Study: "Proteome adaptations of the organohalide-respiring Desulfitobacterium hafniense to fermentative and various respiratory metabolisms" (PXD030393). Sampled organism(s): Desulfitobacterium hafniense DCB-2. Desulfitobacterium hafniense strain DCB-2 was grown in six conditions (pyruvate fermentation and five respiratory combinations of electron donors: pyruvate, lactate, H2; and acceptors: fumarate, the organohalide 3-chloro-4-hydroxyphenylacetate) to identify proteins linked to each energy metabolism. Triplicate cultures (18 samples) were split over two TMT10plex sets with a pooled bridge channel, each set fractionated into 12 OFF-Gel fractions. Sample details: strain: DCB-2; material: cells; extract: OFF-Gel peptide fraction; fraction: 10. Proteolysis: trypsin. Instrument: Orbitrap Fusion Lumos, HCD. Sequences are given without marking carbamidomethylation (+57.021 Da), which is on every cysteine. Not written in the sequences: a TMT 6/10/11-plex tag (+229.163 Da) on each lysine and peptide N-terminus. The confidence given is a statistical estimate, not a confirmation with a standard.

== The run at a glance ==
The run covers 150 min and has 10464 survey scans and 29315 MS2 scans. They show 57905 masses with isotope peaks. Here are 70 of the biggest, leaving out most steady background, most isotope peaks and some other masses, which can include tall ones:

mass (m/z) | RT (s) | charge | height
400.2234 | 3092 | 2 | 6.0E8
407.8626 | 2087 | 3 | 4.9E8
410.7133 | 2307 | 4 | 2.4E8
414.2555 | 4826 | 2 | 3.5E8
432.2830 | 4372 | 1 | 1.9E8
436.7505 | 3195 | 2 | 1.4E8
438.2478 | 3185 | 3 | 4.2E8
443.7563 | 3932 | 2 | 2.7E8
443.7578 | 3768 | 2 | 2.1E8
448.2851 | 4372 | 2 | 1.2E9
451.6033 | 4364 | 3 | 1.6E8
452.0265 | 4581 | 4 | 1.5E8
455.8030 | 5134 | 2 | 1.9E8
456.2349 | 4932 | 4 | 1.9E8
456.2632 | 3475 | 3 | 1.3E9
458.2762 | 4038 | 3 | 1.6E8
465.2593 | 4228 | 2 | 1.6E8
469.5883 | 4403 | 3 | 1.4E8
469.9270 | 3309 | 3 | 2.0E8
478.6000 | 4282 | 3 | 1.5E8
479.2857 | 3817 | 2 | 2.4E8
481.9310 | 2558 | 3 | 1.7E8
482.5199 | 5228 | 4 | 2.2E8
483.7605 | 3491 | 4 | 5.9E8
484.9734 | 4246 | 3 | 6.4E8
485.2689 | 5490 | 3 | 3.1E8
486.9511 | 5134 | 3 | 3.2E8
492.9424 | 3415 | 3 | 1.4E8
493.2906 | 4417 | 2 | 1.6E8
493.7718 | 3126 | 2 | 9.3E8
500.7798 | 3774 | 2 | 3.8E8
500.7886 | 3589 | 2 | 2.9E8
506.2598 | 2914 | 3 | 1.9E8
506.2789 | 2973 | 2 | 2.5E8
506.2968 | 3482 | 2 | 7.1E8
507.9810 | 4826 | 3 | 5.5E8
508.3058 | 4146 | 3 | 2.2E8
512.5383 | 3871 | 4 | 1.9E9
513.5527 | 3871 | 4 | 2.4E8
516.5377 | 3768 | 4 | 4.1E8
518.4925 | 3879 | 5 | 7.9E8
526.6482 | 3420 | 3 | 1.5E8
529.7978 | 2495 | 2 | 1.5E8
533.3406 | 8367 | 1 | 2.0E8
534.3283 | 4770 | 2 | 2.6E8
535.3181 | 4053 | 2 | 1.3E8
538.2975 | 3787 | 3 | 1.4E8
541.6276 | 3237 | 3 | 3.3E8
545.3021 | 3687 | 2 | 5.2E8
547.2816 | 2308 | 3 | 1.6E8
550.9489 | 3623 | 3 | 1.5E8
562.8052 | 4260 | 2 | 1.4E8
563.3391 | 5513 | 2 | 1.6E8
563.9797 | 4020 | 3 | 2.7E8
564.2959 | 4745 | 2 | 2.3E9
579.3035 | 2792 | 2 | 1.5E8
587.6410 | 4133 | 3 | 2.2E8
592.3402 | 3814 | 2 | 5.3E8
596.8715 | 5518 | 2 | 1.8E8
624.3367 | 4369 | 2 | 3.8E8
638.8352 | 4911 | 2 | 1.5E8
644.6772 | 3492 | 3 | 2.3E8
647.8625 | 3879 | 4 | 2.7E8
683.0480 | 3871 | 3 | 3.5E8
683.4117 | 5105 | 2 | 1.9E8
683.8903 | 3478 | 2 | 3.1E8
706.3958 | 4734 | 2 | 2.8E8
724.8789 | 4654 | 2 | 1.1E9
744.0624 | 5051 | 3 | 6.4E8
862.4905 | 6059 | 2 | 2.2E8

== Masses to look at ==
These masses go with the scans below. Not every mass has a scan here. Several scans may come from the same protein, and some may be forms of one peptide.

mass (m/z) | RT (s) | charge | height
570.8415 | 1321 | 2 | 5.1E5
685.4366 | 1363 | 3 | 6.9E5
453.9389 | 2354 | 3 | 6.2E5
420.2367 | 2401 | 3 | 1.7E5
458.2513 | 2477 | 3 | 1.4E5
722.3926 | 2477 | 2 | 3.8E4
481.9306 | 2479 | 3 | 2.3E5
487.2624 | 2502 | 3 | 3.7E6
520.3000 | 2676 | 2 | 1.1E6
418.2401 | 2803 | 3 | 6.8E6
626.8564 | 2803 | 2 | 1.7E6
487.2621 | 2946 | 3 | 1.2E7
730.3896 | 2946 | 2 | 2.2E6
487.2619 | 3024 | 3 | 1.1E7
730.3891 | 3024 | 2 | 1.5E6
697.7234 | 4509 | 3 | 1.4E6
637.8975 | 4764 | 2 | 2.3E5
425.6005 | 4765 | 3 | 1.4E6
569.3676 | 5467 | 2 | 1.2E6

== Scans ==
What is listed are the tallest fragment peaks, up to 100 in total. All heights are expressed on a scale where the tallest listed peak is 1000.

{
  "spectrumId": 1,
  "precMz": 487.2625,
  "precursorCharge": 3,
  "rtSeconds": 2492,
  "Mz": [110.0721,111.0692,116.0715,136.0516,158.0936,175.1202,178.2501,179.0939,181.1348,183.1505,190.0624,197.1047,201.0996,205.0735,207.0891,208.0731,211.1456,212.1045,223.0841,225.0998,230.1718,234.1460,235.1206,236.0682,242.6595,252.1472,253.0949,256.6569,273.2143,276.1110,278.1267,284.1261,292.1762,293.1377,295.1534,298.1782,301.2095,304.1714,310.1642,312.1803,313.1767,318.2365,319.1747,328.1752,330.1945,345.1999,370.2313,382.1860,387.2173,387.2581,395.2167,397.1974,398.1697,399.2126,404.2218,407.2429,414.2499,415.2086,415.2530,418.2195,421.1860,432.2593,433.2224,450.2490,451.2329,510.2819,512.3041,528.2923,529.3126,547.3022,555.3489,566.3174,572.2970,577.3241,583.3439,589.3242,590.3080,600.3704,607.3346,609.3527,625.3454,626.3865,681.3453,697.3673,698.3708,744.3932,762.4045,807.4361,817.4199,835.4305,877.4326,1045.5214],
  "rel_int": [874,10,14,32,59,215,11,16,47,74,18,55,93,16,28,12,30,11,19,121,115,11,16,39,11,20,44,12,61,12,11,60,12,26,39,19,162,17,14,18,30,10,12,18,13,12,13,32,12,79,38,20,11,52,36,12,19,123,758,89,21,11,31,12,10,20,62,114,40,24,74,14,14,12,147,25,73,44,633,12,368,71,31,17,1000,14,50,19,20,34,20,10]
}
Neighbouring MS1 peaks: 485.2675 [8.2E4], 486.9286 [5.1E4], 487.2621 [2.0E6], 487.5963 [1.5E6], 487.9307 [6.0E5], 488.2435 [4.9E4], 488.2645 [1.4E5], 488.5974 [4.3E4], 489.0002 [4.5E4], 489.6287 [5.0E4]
Fragment annotation: 175.1202 -> y1 | 328.1752 -> y2 | 415.2086 -> y3 | 528.2923 -> y4 | 625.3454 -> y5 | 313.1767 -> y5++ | 762.4045 -> y6 | 877.4326 -> y7 | 1045.5214 -> y9 | 301.2095 -> b1 | 415.2530 -> b2 | 512.3041 -> b3 | 583.3439 -> b4 | 698.3708 -> b5 | 835.4305 -> b6 | 418.2195 -> b6++ | 158.0936 -> y1-NH3 | 310.1642 -> y2-H2O | 397.1974 -> y3-H2O | 510.2819 -> y4-H2O | 607.3346 -> y5-H2O | 304.1714 -> y5-H2O++ | 744.3932 -> y6-H2O | 566.3174 -> b4-NH3 | 681.3453 -> b5-NH3 | 817.4199 -> b6-H2O | 273.2143 -> a1 | 387.2581 -> a2 | 555.3489 -> a4 | 807.4361 -> a6 | 183.1505 -> internal-PL-CO | 211.1456 -> internal-PL | 212.1045 -> internal-NP | 225.0998 -> internal-DH-CO | 235.1206 -> internal-HP | 253.0949 -> internal-DH | 284.1261 -> internal-PAD | 298.1782 -> internal-PLS | 398.1697 -> internal-NPAD | 421.1860 -> internal-PADH | 451.2329 -> internal-PLSH(ox) | 110.0721 -> imm. H | 230.1718 -> cleaved tag
Interpretation: ANPADHPLSH(ox)R - tentative
From: Ni/Fe-hydrogenase, b-type cytochrome subunit (Dhaf_2741, B8FWF5), if the peptide is right

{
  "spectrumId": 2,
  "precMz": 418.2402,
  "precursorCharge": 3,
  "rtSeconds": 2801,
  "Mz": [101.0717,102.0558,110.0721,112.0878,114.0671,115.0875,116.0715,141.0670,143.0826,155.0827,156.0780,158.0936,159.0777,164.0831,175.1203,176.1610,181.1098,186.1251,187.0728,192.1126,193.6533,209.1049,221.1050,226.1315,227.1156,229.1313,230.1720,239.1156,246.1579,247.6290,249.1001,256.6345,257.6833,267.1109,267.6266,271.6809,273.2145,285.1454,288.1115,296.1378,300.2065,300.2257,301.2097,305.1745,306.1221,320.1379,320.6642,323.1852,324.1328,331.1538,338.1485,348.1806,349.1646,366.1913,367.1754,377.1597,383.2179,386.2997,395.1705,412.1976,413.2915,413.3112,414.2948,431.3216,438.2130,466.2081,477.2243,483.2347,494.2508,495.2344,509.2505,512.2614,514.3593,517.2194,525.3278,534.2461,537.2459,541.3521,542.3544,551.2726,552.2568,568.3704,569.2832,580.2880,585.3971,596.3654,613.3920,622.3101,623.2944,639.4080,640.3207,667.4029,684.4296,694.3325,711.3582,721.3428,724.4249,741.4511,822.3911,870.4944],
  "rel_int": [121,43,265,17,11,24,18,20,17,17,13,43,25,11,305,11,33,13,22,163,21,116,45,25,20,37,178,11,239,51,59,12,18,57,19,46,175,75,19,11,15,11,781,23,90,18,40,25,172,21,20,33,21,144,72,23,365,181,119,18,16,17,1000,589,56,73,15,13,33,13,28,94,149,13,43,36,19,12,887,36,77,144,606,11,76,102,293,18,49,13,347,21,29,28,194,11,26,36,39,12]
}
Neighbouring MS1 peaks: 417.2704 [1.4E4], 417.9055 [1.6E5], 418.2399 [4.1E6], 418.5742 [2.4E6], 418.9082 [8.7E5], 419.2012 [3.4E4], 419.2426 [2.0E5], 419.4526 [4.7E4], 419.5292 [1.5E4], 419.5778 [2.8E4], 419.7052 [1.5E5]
Fragment annotation: 175.1203 -> y1 | 246.1579 -> y2 | 383.2179 -> y3 | 192.1126 -> y3++ | 512.2614 -> y4 | 256.6345 -> y4++ | 569.2832 -> y5 | 285.1454 -> y5++ | 640.3207 -> y6 | 320.6642 -> y6++ | 711.3582 -> y7 | 301.2097 -> b1 | 414.2948 -> b2 | 542.3544 -> b3 | 613.3920 -> b4 | 684.4296 -> b5 | 741.4511 -> b6 | 870.4944 -> b7 | 158.0936 -> y1-NH3 | 229.1313 -> y2-NH3 | 366.1913 -> y3-NH3 | 494.2508 -> y4-H2O | 495.2344 -> y4-NH3 | 247.6290 -> y4-H2O++ | 551.2726 -> y5-H2O | 552.2568 -> y5-NH3 | 622.3101 -> y6-H2O | 623.2944 -> y6-NH3 | 694.3325 -> y7-NH3 | 822.3911 -> y8-NH3 | 525.3278 -> b3-NH3 | 596.3654 -> b4-NH3 | 667.4029 -> b5-NH3 | 724.4249 -> b6-NH3 | 273.2145 -> a1 | 386.2997 -> a2 | 514.3593 -> a3 | 585.3971 -> a4 | 115.0875 -> internal-AA-CO | 143.0826 -> internal-AA | 159.0777 -> internal-GE-CO | 181.1098 -> internal-HA-CO | 187.0728 -> internal-GE | 209.1049 -> internal-HA | 239.1156 -> internal-EH-CO | 249.1001 -> internal-EH-H2O | 267.1109 -> internal-EH | 306.1221 -> internal-GEH-H2O | 320.1379 -> internal-EHA-H2O | 324.1328 -> internal-GEH | 338.1485 -> internal-EHA | 395.1705 -> internal-AGEH | 101.0717 -> imm. Q | 102.0558 -> imm. E | 110.0721 -> imm. H | 112.0878 -> imm. R-NH3 | 230.1720 -> cleaved tag
Interpretation: ALQAAGEHAR - firm
From: Riboflavin biosynthesis protein RibD (Dhaf_2808, B8FXB3)

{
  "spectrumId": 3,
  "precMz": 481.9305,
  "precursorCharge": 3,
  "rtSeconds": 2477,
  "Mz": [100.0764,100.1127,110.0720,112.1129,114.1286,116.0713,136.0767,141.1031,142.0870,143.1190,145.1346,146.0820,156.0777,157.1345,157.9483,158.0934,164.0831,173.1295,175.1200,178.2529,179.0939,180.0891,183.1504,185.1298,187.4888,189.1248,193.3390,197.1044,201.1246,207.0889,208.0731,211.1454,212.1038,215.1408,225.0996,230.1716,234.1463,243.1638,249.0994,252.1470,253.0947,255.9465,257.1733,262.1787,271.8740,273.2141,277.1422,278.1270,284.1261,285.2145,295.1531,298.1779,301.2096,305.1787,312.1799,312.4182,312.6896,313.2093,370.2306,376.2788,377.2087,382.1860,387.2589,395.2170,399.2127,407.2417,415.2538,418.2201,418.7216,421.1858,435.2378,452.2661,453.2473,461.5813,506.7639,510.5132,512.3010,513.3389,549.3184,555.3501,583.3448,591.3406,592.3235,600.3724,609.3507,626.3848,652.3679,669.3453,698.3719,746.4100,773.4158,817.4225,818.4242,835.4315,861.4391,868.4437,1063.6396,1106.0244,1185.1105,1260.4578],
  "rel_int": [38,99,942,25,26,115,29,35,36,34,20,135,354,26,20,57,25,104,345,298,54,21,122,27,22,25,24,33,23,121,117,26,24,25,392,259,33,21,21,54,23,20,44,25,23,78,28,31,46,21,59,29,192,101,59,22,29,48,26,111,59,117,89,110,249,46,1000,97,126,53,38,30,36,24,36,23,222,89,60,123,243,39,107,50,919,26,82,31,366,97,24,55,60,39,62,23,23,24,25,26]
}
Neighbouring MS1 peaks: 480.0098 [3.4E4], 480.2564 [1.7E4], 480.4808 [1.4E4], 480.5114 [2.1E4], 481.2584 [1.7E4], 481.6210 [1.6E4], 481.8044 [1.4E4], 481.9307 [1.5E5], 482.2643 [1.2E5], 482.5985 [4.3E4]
Fragment annotation: 175.1200 -> y1 | 312.1799 -> y2 | 399.2127 -> y3 | 609.3507 -> y5 | 305.1787 -> y5++ | 746.4100 -> y6 | 861.4391 -> y7 | 301.2096 -> b1 | 415.2538 -> b2 | 512.3010 -> b3 | 583.3448 -> b4 | 698.3719 -> b5 | 835.4315 -> b6 | 418.2201 -> b6++ | 158.0934 -> y1-NH3 | 295.1531 -> y2-NH3 | 382.1860 -> y3-NH3 | 591.3406 -> y5-H2O | 592.3235 -> y5-NH3 | 817.4225 -> b6-H2O | 273.2141 -> a1 | 387.2589 -> a2 | 555.3501 -> a4 | 173.1295 -> internal-LS-CO | 183.1504 -> internal-PL-CO | 197.1044 -> internal-SH-CO | 201.1246 -> internal-LS | 207.0889 -> internal-SH-H2O | 211.1454 -> internal-PL | 212.1038 -> internal-NP | 225.0996 -> internal-SH | 253.0947 -> internal-DH | 284.1261 -> internal-PAD | 298.1779 -> internal-PLS | 421.1858 -> internal-PADH | 435.2378 -> internal-HPLS | 110.0720 -> imm. H | 230.1716 -> cleaved tag
Interpretation: ANPADHPLSHR - firm
From: Ni/Fe-hydrogenase, b-type cytochrome subunit (Dhaf_2741, B8FWF5)

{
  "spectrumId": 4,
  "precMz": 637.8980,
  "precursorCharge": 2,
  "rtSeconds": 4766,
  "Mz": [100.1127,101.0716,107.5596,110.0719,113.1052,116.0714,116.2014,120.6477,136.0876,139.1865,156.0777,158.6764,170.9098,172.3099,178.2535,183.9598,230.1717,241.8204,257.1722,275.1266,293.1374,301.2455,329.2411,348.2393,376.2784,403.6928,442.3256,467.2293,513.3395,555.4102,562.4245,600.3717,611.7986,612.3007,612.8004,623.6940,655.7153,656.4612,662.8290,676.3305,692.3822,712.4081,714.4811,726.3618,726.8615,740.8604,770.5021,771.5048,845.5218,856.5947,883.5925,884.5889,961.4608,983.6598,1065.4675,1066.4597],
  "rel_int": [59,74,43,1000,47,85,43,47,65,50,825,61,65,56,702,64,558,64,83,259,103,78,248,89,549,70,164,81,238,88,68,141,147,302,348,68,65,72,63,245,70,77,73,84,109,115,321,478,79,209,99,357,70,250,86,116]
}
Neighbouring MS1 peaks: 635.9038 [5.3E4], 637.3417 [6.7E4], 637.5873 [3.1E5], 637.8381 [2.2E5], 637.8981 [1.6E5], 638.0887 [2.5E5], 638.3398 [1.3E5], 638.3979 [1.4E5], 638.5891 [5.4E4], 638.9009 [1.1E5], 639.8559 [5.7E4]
Fragment annotation: 156.0777 -> y1 | 293.1374 -> y2 | 329.2411 -> b1 | 442.3256 -> b2 | 555.4102 -> b3 | 656.4612 -> b4 | 770.5021 -> b6 | 883.5925 -> b7 | 275.1266 -> y2-H2O | 301.2455 -> a1 | 110.0719 -> imm. H | 230.1717 -> cleaved tag
Interpretation: VILTGGIVHH - firm
From: Uncharacterized protein (Dhaf_1524, B8FP51)

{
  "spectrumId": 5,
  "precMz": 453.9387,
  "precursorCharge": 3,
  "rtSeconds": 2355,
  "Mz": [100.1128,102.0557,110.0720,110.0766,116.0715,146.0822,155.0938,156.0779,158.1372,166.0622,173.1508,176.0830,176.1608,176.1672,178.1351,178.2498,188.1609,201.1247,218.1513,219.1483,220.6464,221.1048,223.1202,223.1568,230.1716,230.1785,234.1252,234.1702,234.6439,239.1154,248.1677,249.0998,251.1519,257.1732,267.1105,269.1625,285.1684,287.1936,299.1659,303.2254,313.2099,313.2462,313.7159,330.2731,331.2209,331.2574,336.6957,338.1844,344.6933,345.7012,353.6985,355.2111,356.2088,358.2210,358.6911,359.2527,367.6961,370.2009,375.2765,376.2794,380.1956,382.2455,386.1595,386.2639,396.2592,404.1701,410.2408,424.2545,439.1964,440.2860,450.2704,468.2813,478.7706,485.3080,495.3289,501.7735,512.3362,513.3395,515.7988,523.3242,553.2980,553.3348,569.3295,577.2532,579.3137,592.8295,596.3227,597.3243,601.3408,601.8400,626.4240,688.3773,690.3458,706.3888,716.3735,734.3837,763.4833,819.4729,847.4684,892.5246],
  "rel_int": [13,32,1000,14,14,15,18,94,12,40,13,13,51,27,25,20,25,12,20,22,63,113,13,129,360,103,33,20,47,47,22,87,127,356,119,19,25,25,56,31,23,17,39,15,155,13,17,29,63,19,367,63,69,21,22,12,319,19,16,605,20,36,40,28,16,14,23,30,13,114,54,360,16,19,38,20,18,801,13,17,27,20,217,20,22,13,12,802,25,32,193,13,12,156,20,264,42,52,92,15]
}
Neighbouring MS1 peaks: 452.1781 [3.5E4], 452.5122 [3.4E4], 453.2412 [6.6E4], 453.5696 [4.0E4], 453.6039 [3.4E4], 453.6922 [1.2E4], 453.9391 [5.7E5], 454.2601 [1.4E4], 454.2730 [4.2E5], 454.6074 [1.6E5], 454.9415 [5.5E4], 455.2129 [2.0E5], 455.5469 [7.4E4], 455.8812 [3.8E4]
Fragment annotation: 376.2794 -> y1 | 513.3395 -> y2 | 257.1732 -> y2++ | 626.4240 -> y3 | 313.7159 -> y3++ | 763.4833 -> y4 | 382.2455 -> y4++ | 892.5246 -> y5 | 331.2209 -> b1 | 468.2813 -> b2 | 234.6439 -> b2++ | 597.3243 -> b3 | 299.1659 -> b3++ | 734.3837 -> b4 | 367.6961 -> b4++ | 847.4684 -> b5 | 359.2527 -> y1-NH3 | 495.3289 -> y2-H2O | 450.2704 -> b2-H2O | 579.3137 -> b3-H2O | 716.3735 -> b4-H2O | 358.6911 -> b4-H2O++ | 303.2254 -> a1 | 440.2860 -> a2 | 569.3295 -> a3 | 706.3888 -> a4 | 819.4729 -> a5 | 223.1568 -> internal-HL-CO | 239.1154 -> internal-HE-CO | 249.0998 -> internal-HE-H2O | 251.1519 -> internal-HL | 267.1105 -> internal-HE | 380.1956 -> internal-EHL | 386.1595 -> internal-HEH-H2O | 404.1701 -> internal-HEH | 102.0557 -> imm. E | 110.0720 -> imm. H | 230.1716 -> cleaved tag
Interpretation: THEHLHK - firm
From: Transcriptional regulator, MarR family (Dhaf_2461, B8FU75)

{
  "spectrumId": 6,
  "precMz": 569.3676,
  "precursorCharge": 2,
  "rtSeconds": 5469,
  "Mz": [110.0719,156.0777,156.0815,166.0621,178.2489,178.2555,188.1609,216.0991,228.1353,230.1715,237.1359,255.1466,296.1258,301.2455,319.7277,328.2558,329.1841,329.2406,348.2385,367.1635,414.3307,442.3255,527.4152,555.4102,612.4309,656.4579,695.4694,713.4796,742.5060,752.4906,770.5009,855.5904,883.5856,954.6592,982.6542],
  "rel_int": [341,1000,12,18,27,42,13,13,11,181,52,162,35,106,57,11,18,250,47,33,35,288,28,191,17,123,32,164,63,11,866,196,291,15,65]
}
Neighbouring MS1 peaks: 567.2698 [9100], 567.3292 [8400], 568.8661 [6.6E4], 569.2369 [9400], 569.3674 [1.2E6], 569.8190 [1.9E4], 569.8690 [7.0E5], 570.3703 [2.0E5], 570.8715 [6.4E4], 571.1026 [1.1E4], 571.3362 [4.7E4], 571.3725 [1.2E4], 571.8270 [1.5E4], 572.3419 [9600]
Against scan 4, this peptide measures about 137.06 Da lighter. Recurring here: scan 4's b1, b2, b3, b4, b6, b7 and y1.
Fragment annotation: 156.0777 -> y1 | 255.1466 -> y2 | 329.2406 -> b1 | 442.3255 -> b2 | 555.4102 -> b3 | 656.4579 -> b4 | 713.4796 -> b5 | 770.5009 -> b6 | 883.5856 -> b7 | 982.6542 -> b8 | 237.1359 -> y2-H2O | 695.4694 -> b5-H2O | 752.4906 -> b6-H2O | 301.2455 -> a1 | 414.3307 -> a2 | 527.4152 -> a3 | 742.5060 -> a6 | 855.5904 -> a7 | 954.6592 -> a8 | 216.0991 -> internal-TGG | 228.1353 -> internal-GGI | 329.1841 -> internal-LTGG | 110.0719 -> imm. H | 230.1715 -> cleaved tag
Interpretation: VILTGGIVH - firm
From: Uncharacterized protein (Dhaf_1524, B8FP51)

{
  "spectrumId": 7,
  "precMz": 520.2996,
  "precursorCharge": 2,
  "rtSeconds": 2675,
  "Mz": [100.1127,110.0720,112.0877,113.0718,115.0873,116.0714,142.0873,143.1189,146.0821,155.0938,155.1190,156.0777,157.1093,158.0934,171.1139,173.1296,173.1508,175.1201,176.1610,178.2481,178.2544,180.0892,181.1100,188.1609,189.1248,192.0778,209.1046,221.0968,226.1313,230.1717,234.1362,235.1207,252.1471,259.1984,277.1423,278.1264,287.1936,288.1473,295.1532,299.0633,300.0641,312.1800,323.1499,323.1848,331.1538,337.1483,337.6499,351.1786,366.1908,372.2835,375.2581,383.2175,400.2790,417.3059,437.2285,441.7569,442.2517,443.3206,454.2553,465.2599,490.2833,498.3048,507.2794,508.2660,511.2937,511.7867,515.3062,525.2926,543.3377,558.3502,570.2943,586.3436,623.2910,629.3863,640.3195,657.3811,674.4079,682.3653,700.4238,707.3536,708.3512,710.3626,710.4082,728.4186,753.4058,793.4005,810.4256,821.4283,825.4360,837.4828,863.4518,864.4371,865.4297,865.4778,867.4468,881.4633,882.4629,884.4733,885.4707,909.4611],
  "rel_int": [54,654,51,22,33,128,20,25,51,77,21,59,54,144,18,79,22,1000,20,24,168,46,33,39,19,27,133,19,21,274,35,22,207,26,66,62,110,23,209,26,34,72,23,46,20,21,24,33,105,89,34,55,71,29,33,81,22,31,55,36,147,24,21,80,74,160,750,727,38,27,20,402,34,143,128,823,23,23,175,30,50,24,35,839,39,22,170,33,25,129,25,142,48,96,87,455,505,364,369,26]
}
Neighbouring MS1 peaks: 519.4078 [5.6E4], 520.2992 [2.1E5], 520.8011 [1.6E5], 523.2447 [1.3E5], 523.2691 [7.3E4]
Fragment annotation: 175.1201 -> y1 | 312.1800 -> y2 | 383.2175 -> y3 | 454.2553 -> y4 | 525.2926 -> y5 | 640.3195 -> y6 | 753.4058 -> y7 | 287.1936 -> b1 | 400.2790 -> b2 | 515.3062 -> b3 | 586.3436 -> b4 | 657.3811 -> b5 | 728.4186 -> b6 | 865.4778 -> b7 | 157.1093 -> y1-H2O | 158.0934 -> y1-NH3 | 295.1532 -> y2-NH3 | 366.1908 -> y3-NH3 | 437.2285 -> y4-NH3 | 508.2660 -> y5-NH3 | 623.2910 -> y6-NH3 | 710.4082 -> b6-H2O | 259.1984 -> a1 | 372.2835 -> a2 | 558.3502 -> a4 | 629.3863 -> a5 | 700.4238 -> a6 | 837.4828 -> a7 | 511.2937 -> precursor-H2O++ | 511.7867 -> precursor-NH3++ | 181.1100 -> internal-AH-CO | 209.1046 -> internal-AH | 351.1786 -> internal-AAAH | 110.0720 -> imm. H | 112.0877 -> imm. R-NH3 | 230.1717 -> cleaved tag
Interpretation: GIDAAAHR - firm
From: DNA protecting protein DprA (Dhaf_3718, B8FRH4)

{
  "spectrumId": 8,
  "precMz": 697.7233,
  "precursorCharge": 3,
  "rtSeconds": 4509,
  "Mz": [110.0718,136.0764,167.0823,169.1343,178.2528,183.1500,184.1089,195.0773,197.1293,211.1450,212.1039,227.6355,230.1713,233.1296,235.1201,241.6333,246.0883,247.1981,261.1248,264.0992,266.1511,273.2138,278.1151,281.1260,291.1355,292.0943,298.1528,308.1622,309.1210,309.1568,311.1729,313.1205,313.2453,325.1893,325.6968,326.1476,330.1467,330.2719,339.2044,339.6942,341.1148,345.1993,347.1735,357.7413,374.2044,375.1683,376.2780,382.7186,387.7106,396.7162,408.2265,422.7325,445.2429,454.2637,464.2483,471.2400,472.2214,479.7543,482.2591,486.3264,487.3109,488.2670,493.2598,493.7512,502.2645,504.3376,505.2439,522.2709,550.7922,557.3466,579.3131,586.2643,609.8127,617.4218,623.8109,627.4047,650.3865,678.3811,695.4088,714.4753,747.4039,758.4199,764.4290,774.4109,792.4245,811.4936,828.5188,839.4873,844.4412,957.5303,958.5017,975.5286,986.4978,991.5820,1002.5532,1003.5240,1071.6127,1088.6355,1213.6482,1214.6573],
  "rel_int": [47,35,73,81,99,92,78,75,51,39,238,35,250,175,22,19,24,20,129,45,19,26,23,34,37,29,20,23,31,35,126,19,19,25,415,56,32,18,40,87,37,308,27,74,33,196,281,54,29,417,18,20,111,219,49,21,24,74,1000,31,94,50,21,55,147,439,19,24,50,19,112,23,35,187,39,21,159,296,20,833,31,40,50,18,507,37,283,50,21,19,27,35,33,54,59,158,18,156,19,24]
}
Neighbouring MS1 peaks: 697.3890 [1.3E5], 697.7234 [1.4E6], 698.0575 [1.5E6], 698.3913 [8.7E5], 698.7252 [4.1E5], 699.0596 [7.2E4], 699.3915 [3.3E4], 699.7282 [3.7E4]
Fragment annotation: 376.2780 -> y1 | 504.3376 -> y2 | 617.4218 -> y3 | 714.4753 -> y4 | 357.7413 -> y4++ | 828.5188 -> y5 | 991.5820 -> y6 | 1088.6355 -> y7 | 345.1993 -> b1 | 482.2591 -> b2 | 241.6333 -> b2++ | 579.3131 -> b3 | 678.3811 -> b4 | 339.6942 -> b4++ | 792.4245 -> b5 | 396.7162 -> b5++ | 445.2429 -> b6++ | 1003.5240 -> b7 | 502.2645 -> b7++ | 550.7922 -> b8++ | 486.3264 -> y2-H2O | 487.3109 -> y2-NH3 | 811.4936 -> y5-NH3 | 1071.6127 -> y7-NH3 | 464.2483 -> b2-H2O | 774.4109 -> b5-H2O | 387.7106 -> b5-H2O++ | 986.4978 -> b7-NH3 | 493.2598 -> b7-H2O++ | 493.7512 -> b7-NH3++ | 623.8109 -> b9-NH3++ | 454.2637 -> a2 | 650.3865 -> a4 | 764.4290 -> a5 | 975.5286 -> a7 | 169.1343 -> internal-PV-CO | 183.1500 -> internal-PL-CO | 184.1089 -> internal-NP-CO | 197.1293 -> internal-PV | 211.1450 -> internal-PL | 212.1039 -> internal-NP | 233.1296 -> internal-PY-CO | 235.1201 -> internal-HP | 261.1248 -> internal-PY | 278.1151 -> internal-YN | 309.1568 -> internal-PNP | 311.1729 -> internal-PVN | 325.1893 -> internal-NPL | 326.1476 -> internal-NPN | 339.2044 -> internal-PLQ | 375.1683 -> internal-NPY | 408.2265 -> internal-PVNP | 472.2214 -> internal-PNPY | 522.2709 -> internal-PVNPN | 586.2643 -> internal-PNPYN | 110.0718 -> imm. H | 136.0764 -> imm. Y | 230.1713 -> cleaved tag
Interpretation: DHPVNPNPYNPLQK - firm
From: Ni/Fe-hydrogenase, b-type cytochrome subunit (Dhaf_2741, B8FWF5)

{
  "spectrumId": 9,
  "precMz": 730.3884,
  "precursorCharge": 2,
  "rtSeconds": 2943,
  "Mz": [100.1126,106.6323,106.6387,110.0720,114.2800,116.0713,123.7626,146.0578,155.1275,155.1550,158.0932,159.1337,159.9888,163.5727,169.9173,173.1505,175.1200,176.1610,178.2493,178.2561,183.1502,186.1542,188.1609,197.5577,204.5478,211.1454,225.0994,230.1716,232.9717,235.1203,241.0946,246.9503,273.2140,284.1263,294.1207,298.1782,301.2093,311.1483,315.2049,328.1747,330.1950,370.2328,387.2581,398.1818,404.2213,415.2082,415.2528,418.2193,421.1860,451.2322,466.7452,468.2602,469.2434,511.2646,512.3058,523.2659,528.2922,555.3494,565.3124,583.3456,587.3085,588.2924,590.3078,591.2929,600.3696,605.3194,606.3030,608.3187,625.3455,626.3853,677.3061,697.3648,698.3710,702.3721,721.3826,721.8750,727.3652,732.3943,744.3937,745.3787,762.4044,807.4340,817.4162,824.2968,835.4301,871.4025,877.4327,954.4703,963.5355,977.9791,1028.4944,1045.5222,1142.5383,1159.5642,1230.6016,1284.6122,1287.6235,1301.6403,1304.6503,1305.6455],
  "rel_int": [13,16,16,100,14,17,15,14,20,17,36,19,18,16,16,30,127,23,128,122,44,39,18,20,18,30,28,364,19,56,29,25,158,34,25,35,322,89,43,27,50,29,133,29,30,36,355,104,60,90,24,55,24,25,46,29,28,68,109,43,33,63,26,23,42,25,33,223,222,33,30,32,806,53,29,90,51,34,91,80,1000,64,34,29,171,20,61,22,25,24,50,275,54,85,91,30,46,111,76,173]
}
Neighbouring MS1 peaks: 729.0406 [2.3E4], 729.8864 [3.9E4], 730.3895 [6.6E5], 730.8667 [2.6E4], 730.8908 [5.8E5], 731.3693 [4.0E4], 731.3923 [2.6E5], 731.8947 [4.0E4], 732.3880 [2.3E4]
Compared with scan 3, the neutral mass is about 15.99 Da heavier. The peaks in common include scan 3's b1, b2, b3, b4, b5, b6, b6++ and y1. Shifted by that mass: that scan's y2 to 328.1747, y3 to 415.2082, y5 to 625.3455, y6 to 762.4044, y7 to 877.4327.
Fragment annotation: 175.1200 -> y1 | 328.1747 -> y2 | 415.2082 -> y3 | 528.2922 -> y4 | 625.3455 -> y5 | 762.4044 -> y6 | 877.4327 -> y7 | 1045.5222 -> y9 | 523.2659 -> y9++ | 1159.5642 -> y10 | 301.2093 -> b1 | 415.2528 -> b2 | 512.3058 -> b3 | 583.3456 -> b4 | 698.3710 -> b5 | 835.4301 -> b6 | 418.2193 -> b6++ | 466.7452 -> b7++ | 158.0932 -> y1-NH3 | 311.1483 -> y2-NH3 | 398.1818 -> y3-NH3 | 511.2646 -> y4-NH3 | 608.3187 -> y5-NH3 | 744.3937 -> y6-H2O | 745.3787 -> y6-NH3 | 1028.4944 -> y9-NH3 | 1142.5383 -> y10-NH3 | 817.4162 -> b6-H2O | 273.2140 -> a1 | 387.2581 -> a2 | 555.3494 -> a4 | 807.4340 -> a6 | 721.3826 -> precursor-H2O++ | 721.8750 -> precursor-NH3++ | 183.1502 -> internal-PL-CO | 211.1454 -> internal-PL | 235.1203 -> internal-HP | 241.0946 -> internal-SH(ox) | 284.1263 -> internal-PAD | 298.1782 -> internal-PLS | 421.1860 -> internal-PADH | 451.2322 -> internal-PLSH(ox) | 110.0720 -> imm. H | 230.1716 -> cleaved tag
Interpretation: ANPADHPLSH(ox)R - good
From: Ni/Fe-hydrogenase, b-type cytochrome subunit (Dhaf_2741, B8FWF5)

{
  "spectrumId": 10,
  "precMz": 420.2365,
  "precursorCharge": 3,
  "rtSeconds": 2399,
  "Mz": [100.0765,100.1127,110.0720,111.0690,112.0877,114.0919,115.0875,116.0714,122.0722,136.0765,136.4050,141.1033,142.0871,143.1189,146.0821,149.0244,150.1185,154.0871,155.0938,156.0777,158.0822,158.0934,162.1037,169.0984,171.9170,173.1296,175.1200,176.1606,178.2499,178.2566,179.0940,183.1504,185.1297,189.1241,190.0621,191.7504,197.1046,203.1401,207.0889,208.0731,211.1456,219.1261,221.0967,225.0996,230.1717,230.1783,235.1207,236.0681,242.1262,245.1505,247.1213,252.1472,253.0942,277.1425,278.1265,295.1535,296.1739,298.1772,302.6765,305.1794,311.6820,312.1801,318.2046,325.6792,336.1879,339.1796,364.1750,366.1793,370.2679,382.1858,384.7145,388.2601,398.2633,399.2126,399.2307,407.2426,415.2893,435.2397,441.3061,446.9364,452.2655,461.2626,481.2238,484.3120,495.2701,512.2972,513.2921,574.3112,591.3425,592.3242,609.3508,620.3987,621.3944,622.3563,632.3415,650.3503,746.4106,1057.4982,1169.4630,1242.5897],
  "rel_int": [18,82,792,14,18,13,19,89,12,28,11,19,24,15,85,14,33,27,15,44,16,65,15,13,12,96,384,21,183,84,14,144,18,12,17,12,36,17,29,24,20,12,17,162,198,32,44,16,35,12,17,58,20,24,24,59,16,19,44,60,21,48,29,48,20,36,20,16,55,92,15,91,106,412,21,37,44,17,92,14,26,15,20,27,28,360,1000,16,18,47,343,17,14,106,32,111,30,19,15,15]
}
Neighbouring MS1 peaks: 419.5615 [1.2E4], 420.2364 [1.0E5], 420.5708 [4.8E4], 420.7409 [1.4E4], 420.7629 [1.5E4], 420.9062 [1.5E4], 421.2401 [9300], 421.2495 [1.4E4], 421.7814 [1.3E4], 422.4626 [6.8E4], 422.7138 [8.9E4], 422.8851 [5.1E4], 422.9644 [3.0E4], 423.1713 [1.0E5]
Compared with scan 3, the neutral mass is about 185.08 Da lighter. The peaks in common include scan 3's y1, y2, y3, y5, y5++ and y6. Shifted by that mass, divided by the ion's charge: that scan's b4 to 398.2633 (b2 here), b5 to 513.2921 (b3 here), b6 to 650.3503 (b4 here), b6++ to 325.6792 (b4++ here).
Fragment annotation: 175.1200 -> y1 | 312.1801 -> y2 | 399.2126 -> y3 | 512.2972 -> y4 | 609.3508 -> y5 | 305.1794 -> y5++ | 746.4106 -> y6 | 398.2633 -> b2 | 513.2921 -> b3 | 650.3503 -> b4 | 325.6792 -> b4++ | 158.0934 -> y1-NH3 | 295.1535 -> y2-NH3 | 382.1858 -> y3-NH3 | 591.3425 -> y5-H2O | 592.3242 -> y5-NH3 | 296.1739 -> y5-H2O++ | 632.3415 -> b4-H2O | 370.2679 -> a2 | 622.3563 -> a4 | 183.1504 -> internal-PL-CO | 197.1046 -> internal-SH-CO | 207.0889 -> internal-SH-H2O | 211.1456 -> internal-PL | 225.0996 -> internal-SH | 235.1207 -> internal-HP | 253.0942 -> internal-DH | 298.1772 -> internal-PLS | 435.2397 -> internal-HPLS | 110.0720 -> imm. H | 112.0877 -> imm. R-NH3 | 230.1717 -> cleaved tag
Interpretation: PADHPLSHR - firm
From: Ni/Fe-hydrogenase, b-type cytochrome subunit (Dhaf_2741, B8FWF5)

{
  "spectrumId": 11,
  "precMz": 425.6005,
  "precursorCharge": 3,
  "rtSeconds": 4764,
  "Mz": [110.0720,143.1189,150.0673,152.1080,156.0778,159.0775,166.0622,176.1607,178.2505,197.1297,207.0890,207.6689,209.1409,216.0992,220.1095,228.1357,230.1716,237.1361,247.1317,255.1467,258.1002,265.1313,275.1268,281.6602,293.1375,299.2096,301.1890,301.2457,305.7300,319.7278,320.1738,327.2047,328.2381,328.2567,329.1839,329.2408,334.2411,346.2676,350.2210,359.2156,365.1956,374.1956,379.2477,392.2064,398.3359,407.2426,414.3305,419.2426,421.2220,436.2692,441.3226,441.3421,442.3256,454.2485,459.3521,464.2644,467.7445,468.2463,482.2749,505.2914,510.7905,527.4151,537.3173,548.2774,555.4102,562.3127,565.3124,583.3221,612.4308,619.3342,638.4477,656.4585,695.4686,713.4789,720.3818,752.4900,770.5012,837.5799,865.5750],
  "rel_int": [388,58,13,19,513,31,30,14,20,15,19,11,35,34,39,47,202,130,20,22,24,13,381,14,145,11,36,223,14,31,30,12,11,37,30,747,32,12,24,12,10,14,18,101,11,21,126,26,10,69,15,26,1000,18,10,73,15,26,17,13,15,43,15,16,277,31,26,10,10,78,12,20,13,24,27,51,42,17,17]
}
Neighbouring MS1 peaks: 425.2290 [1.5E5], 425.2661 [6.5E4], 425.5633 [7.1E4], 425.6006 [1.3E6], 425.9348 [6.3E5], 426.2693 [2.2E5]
Same neutral mass as scan 4, at another charge and at about the same time. Shared peaks include scan 4's b1, b2, b3, b4, b6, y1 and y2.
Fragment annotation: 156.0778 -> y1 | 293.1375 -> y2 | 392.2064 -> y3 | 505.2914 -> y4 | 562.3127 -> y5 | 281.6602 -> y5++ | 619.3342 -> y6 | 720.3818 -> y7 | 329.2408 -> b1 | 442.3256 -> b2 | 555.4102 -> b3 | 656.4585 -> b4 | 713.4789 -> b5 | 770.5012 -> b6 | 275.1268 -> y2-H2O | 374.1956 -> y3-H2O | 638.4477 -> b4-H2O | 695.4686 -> b5-H2O | 752.4900 -> b6-H2O | 865.5750 -> b7-H2O | 301.2457 -> a1 | 414.3305 -> a2 | 527.4151 -> a3 | 159.0775 -> internal-TG | 209.1409 -> internal-VH-CO | 216.0992 -> internal-TGG | 228.1357 -> internal-GGI | 237.1361 -> internal-VH | 327.2047 -> internal-GGIV | 329.1839 -> internal-LTGG | 350.2210 -> internal-IVH | 407.2426 -> internal-GIVH | 110.0720 -> imm. H | 230.1716 -> cleaved tag
Interpretation: VILTGGIVHH - firm
From: Uncharacterized protein (Dhaf_1524, B8FP51)

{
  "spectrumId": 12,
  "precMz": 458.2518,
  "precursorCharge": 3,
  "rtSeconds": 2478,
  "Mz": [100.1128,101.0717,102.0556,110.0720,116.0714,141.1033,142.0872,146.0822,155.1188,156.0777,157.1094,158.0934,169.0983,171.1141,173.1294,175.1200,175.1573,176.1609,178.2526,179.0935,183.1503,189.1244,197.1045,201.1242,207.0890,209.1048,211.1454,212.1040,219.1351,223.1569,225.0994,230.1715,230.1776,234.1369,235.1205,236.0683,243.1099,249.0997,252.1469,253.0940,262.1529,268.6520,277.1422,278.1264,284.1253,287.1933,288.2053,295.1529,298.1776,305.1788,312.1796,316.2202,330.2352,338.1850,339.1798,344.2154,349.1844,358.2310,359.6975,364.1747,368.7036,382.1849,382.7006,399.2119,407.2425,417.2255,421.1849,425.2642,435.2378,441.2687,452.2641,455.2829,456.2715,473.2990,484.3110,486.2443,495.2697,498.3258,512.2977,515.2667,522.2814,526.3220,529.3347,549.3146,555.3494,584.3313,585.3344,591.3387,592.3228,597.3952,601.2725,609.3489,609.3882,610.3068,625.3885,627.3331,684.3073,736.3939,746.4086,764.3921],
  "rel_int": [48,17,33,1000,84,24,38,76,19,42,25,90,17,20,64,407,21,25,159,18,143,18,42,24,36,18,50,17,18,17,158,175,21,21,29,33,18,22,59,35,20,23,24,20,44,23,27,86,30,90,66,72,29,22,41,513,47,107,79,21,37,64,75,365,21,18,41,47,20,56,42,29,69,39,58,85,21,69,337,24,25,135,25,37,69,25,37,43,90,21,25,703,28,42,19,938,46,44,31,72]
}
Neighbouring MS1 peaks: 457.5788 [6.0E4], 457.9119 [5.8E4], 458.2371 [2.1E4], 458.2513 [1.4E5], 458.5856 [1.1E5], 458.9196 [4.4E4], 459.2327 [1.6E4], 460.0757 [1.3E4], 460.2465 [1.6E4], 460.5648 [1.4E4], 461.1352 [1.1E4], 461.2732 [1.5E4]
Relative to scan 3, the neutral mass is about 71.04 Da lighter. The two peak together, so the shorter may have broken off the longer in the ion source. The peaks in common include that scan's y1, y2, y3, y5, y5++ and y6. Shifted by that mass, divided by the ion's charge: scan 3's b2 to 344.2154 (b1 here), b3 to 441.2687 (b2 here), b5 to 627.3331 (b4 here), b6 to 764.3921 (b5 here), b6++ to 382.7006 (b5++ here).
Fragment annotation: 175.1200 -> y1 | 312.1796 -> y2 | 399.2119 -> y3 | 609.3489 -> y5 | 305.1788 -> y5++ | 746.4086 -> y6 | 515.2667 -> y9++ | 344.2154 -> b1 | 441.2687 -> b2 | 627.3331 -> b4 | 764.3921 -> b5 | 382.7006 -> b5++ | 157.1094 -> y1-H2O | 158.0934 -> y1-NH3 | 295.1529 -> y2-NH3 | 382.1849 -> y3-NH3 | 591.3387 -> y5-H2O | 592.3228 -> y5-NH3 | 610.3068 -> b4-NH3 | 522.2814 -> b8-H2O++ | 316.2202 -> a1 | 484.3110 -> a3 | 736.3939 -> a5 | 141.1033 -> internal-PA-CO | 169.0983 -> internal-PA | 173.1294 -> internal-LS-CO | 183.1503 -> internal-PL-CO | 197.1045 -> internal-SH-CO | 201.1242 -> internal-LS | 207.0890 -> internal-SH-H2O | 211.1454 -> internal-PL | 225.0994 -> internal-SH | 235.1205 -> internal-HP | 253.0940 -> internal-DH | 284.1253 -> internal-PAD | 298.1776 -> internal-PLS | 338.1850 -> internal-LSH | 421.1849 -> internal-PADH | 435.2378 -> internal-HPLS | 110.0720 -> imm. H | 230.1715 -> cleaved tag
Interpretation: NPADHPLSHR - firm
From: Ni/Fe-hydrogenase, b-type cytochrome subunit (Dhaf_2741, B8FWF5)

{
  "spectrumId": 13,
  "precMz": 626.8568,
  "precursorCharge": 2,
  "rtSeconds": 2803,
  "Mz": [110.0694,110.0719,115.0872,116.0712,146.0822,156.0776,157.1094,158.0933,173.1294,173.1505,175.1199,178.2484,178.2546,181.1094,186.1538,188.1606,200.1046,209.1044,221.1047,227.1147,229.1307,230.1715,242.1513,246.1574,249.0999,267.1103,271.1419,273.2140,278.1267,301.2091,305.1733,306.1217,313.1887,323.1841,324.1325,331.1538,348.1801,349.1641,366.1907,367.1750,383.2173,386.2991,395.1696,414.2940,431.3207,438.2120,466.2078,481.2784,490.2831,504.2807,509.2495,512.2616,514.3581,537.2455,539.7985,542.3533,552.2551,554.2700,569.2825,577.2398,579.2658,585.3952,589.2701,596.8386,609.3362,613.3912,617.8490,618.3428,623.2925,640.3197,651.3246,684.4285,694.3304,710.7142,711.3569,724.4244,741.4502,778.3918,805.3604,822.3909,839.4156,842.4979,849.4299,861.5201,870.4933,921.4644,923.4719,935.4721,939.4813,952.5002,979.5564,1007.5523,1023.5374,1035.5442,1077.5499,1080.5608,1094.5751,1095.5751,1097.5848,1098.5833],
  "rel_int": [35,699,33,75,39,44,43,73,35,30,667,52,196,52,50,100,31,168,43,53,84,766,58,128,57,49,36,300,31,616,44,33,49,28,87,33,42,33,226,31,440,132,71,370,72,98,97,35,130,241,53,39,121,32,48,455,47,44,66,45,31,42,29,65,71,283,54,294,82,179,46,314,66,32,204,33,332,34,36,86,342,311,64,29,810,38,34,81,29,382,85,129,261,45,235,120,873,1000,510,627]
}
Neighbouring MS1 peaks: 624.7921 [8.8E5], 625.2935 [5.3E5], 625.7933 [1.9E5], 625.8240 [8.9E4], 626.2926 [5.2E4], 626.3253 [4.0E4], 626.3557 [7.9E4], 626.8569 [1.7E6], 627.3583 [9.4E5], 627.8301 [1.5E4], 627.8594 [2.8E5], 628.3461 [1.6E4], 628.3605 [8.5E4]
The same neutral mass as scan 2, at another charge and at about the same time. The peaks in common include scan 2's b7, y1, y2, y3, y4, y5, y6 and y7.
Fragment annotation: 175.1199 -> y1 | 246.1574 -> y2 | 383.2173 -> y3 | 512.2616 -> y4 | 569.2825 -> y5 | 640.3197 -> y6 | 711.3569 -> y7 | 839.4156 -> y8 | 952.5002 -> y9 | 301.2091 -> b1 | 414.2940 -> b2 | 542.3533 -> b3 | 613.3912 -> b4 | 684.4285 -> b5 | 741.4502 -> b6 | 870.4933 -> b7 | 1007.5523 -> b8 | 504.2807 -> b8++ | 539.7985 -> b9++ | 157.1094 -> y1-H2O | 158.0933 -> y1-NH3 | 229.1307 -> y2-NH3 | 366.1907 -> y3-NH3 | 552.2551 -> y5-NH3 | 623.2925 -> y6-NH3 | 694.3304 -> y7-NH3 | 822.3909 -> y8-NH3 | 935.4721 -> y9-NH3 | 724.4244 -> b6-NH3 | 273.2140 -> a1 | 386.2991 -> a2 | 514.3581 -> a3 | 585.3952 -> a4 | 842.4979 -> a7 | 979.5564 -> a8 | 617.8490 -> precursor-H2O++ | 618.3428 -> precursor-NH3++ | 181.1094 -> internal-HA-CO | 200.1046 -> internal-QA | 209.1044 -> internal-HA | 242.1513 -> internal-LQ | 249.0999 -> internal-EH-H2O | 267.1103 -> internal-EH | 271.1419 -> internal-QAA | 306.1217 -> internal-GEH-H2O | 313.1887 -> internal-LQA | 324.1325 -> internal-GEH | 395.1696 -> internal-AGEH | 110.0719 -> imm. H | 230.1715 -> cleaved tag
Interpretation: ALQAAGEHAR - firm
From: Riboflavin biosynthesis protein RibD (Dhaf_2808, B8FXB3)

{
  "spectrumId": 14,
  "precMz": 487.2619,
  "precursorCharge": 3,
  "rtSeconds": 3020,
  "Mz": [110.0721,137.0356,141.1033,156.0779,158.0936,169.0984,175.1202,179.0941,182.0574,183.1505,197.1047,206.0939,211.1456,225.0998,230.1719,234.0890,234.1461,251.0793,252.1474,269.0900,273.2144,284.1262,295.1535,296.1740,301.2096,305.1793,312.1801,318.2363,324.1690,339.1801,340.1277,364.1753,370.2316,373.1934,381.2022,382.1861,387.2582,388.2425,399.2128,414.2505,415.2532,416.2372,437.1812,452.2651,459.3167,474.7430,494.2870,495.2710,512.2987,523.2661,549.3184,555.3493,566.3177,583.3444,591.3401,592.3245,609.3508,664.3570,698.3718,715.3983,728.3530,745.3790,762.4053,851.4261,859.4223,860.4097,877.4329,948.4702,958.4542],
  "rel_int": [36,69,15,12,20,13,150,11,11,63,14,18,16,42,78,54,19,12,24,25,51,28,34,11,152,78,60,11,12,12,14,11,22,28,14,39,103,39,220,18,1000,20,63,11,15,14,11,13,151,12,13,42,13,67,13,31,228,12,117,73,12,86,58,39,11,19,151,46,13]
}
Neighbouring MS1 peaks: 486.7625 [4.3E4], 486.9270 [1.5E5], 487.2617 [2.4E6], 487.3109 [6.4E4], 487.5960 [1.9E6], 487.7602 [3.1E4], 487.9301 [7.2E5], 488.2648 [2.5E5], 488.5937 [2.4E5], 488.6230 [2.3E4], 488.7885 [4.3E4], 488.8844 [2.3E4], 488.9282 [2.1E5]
Same neutral mass as scan 9, at another charge. A modification may sit on another residue here, which would move the fragments between the two sites. The peaks in common include scan 9's b1, b2, b4, b5, y1, y6, y7 and y9++.
Fragment annotation: 175.1202 -> y1 | 312.1801 -> y2 | 399.2128 -> y3 | 609.3508 -> y5 | 305.1793 -> y5++ | 762.4053 -> y6 | 877.4329 -> y7 | 523.2661 -> y9++ | 301.2096 -> b1 | 415.2532 -> b2 | 583.3444 -> b4 | 698.3718 -> b5 | 851.4261 -> b6 | 474.7430 -> b7++ | 158.0936 -> y1-NH3 | 295.1535 -> y2-NH3 | 381.2022 -> y3-H2O | 382.1861 -> y3-NH3 | 494.2870 -> y4-H2O | 591.3401 -> y5-H2O | 592.3245 -> y5-NH3 | 296.1740 -> y5-H2O++ | 745.3790 -> y6-NH3 | 373.1934 -> y6-NH3++ | 859.4223 -> y7-H2O | 860.4097 -> y7-NH3 | 566.3177 -> b4-NH3 | 273.2144 -> a1 | 387.2582 -> a2 | 555.3493 -> a4 | 141.1033 -> internal-PA-CO | 169.0984 -> internal-PA | 183.1505 -> internal-PL-CO | 197.1047 -> internal-SH-CO | 211.1456 -> internal-PL | 225.0998 -> internal-SH | 269.0900 -> internal-DH(ox) | 284.1262 -> internal-PAD | 340.1277 -> internal-ADH(ox) | 437.1812 -> internal-PADH(ox) | 110.0721 -> imm. H | 230.1719 -> cleaved tag
Interpretation: ANPADH(ox)PLSHR - good
From: Ni/Fe-hydrogenase, b-type cytochrome subunit (Dhaf_2741, B8FWF5)

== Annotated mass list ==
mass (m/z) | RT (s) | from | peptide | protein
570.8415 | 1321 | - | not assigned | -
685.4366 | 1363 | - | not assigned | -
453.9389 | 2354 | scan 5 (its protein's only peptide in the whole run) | THEHLHK | Transcriptional regulator, MarR family (B8FU75) (rests on one peptide)
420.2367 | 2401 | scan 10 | PADHPLSHR | Ni/Fe-hydrogenase, b-type cytochrome subunit (B8FWF5)
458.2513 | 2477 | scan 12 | NPADHPLSHR | Ni/Fe-hydrogenase, b-type cytochrome subunit (B8FWF5)
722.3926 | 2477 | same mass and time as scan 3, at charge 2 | ANPADHPLSHR | Ni/Fe-hydrogenase, b-type cytochrome subunit (B8FWF5)
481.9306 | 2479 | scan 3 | ANPADHPLSHR | Ni/Fe-hydrogenase, b-type cytochrome subunit (B8FWF5)
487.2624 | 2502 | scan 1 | ANPADHPLSH(ox)R (uncertain) | Ni/Fe-hydrogenase, b-type cytochrome subunit (B8FWF5), if the peptide is right
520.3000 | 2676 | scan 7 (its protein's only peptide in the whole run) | GIDAAAHR | DNA protecting protein DprA (B8FRH4) (rests on one peptide)
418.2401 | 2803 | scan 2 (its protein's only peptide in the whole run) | ALQAAGEHAR | Riboflavin biosynthesis protein RibD (B8FXB3) (rests on one peptide)
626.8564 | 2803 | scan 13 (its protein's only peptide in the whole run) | ALQAAGEHAR | Riboflavin biosynthesis protein RibD (B8FXB3) (rests on one peptide)
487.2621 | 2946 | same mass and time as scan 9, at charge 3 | ANPADHPLSH(ox)R | Ni/Fe-hydrogenase, b-type cytochrome subunit (B8FWF5)
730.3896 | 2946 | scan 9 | ANPADHPLSH(ox)R | Ni/Fe-hydrogenase, b-type cytochrome subunit (B8FWF5)
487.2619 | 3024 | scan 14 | ANPADH(ox)PLSHR | Ni/Fe-hydrogenase, b-type cytochrome subunit (B8FWF5)
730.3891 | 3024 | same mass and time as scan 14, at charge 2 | ANPADH(ox)PLSHR | Ni/Fe-hydrogenase, b-type cytochrome subunit (B8FWF5)
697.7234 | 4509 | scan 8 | DHPVNPNPYNPLQK | Ni/Fe-hydrogenase, b-type cytochrome subunit (B8FWF5)
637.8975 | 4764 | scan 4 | VILTGGIVHH | Uncharacterized protein (B8FP51)
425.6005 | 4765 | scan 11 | VILTGGIVHH | Uncharacterized protein (B8FP51)
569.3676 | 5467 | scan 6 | VILTGGIVH | Uncharacterized protein (B8FP51)

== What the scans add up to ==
- Scans 3, 8, 9, 10, 12 and 14: 4 peptides of Ni/Fe-hydrogenase, b-type cytochrome subunit (Dhaf_2741, B8FWF5). These scans cover residues 2-12 and 100-113 of its 207 residues. Scan 1 may belong here too.
- Scans 4, 6 and 11: 2 peptides of Uncharacterized protein (Dhaf_1524, B8FP51). These scans cover residues 163-172 of its 425 residues.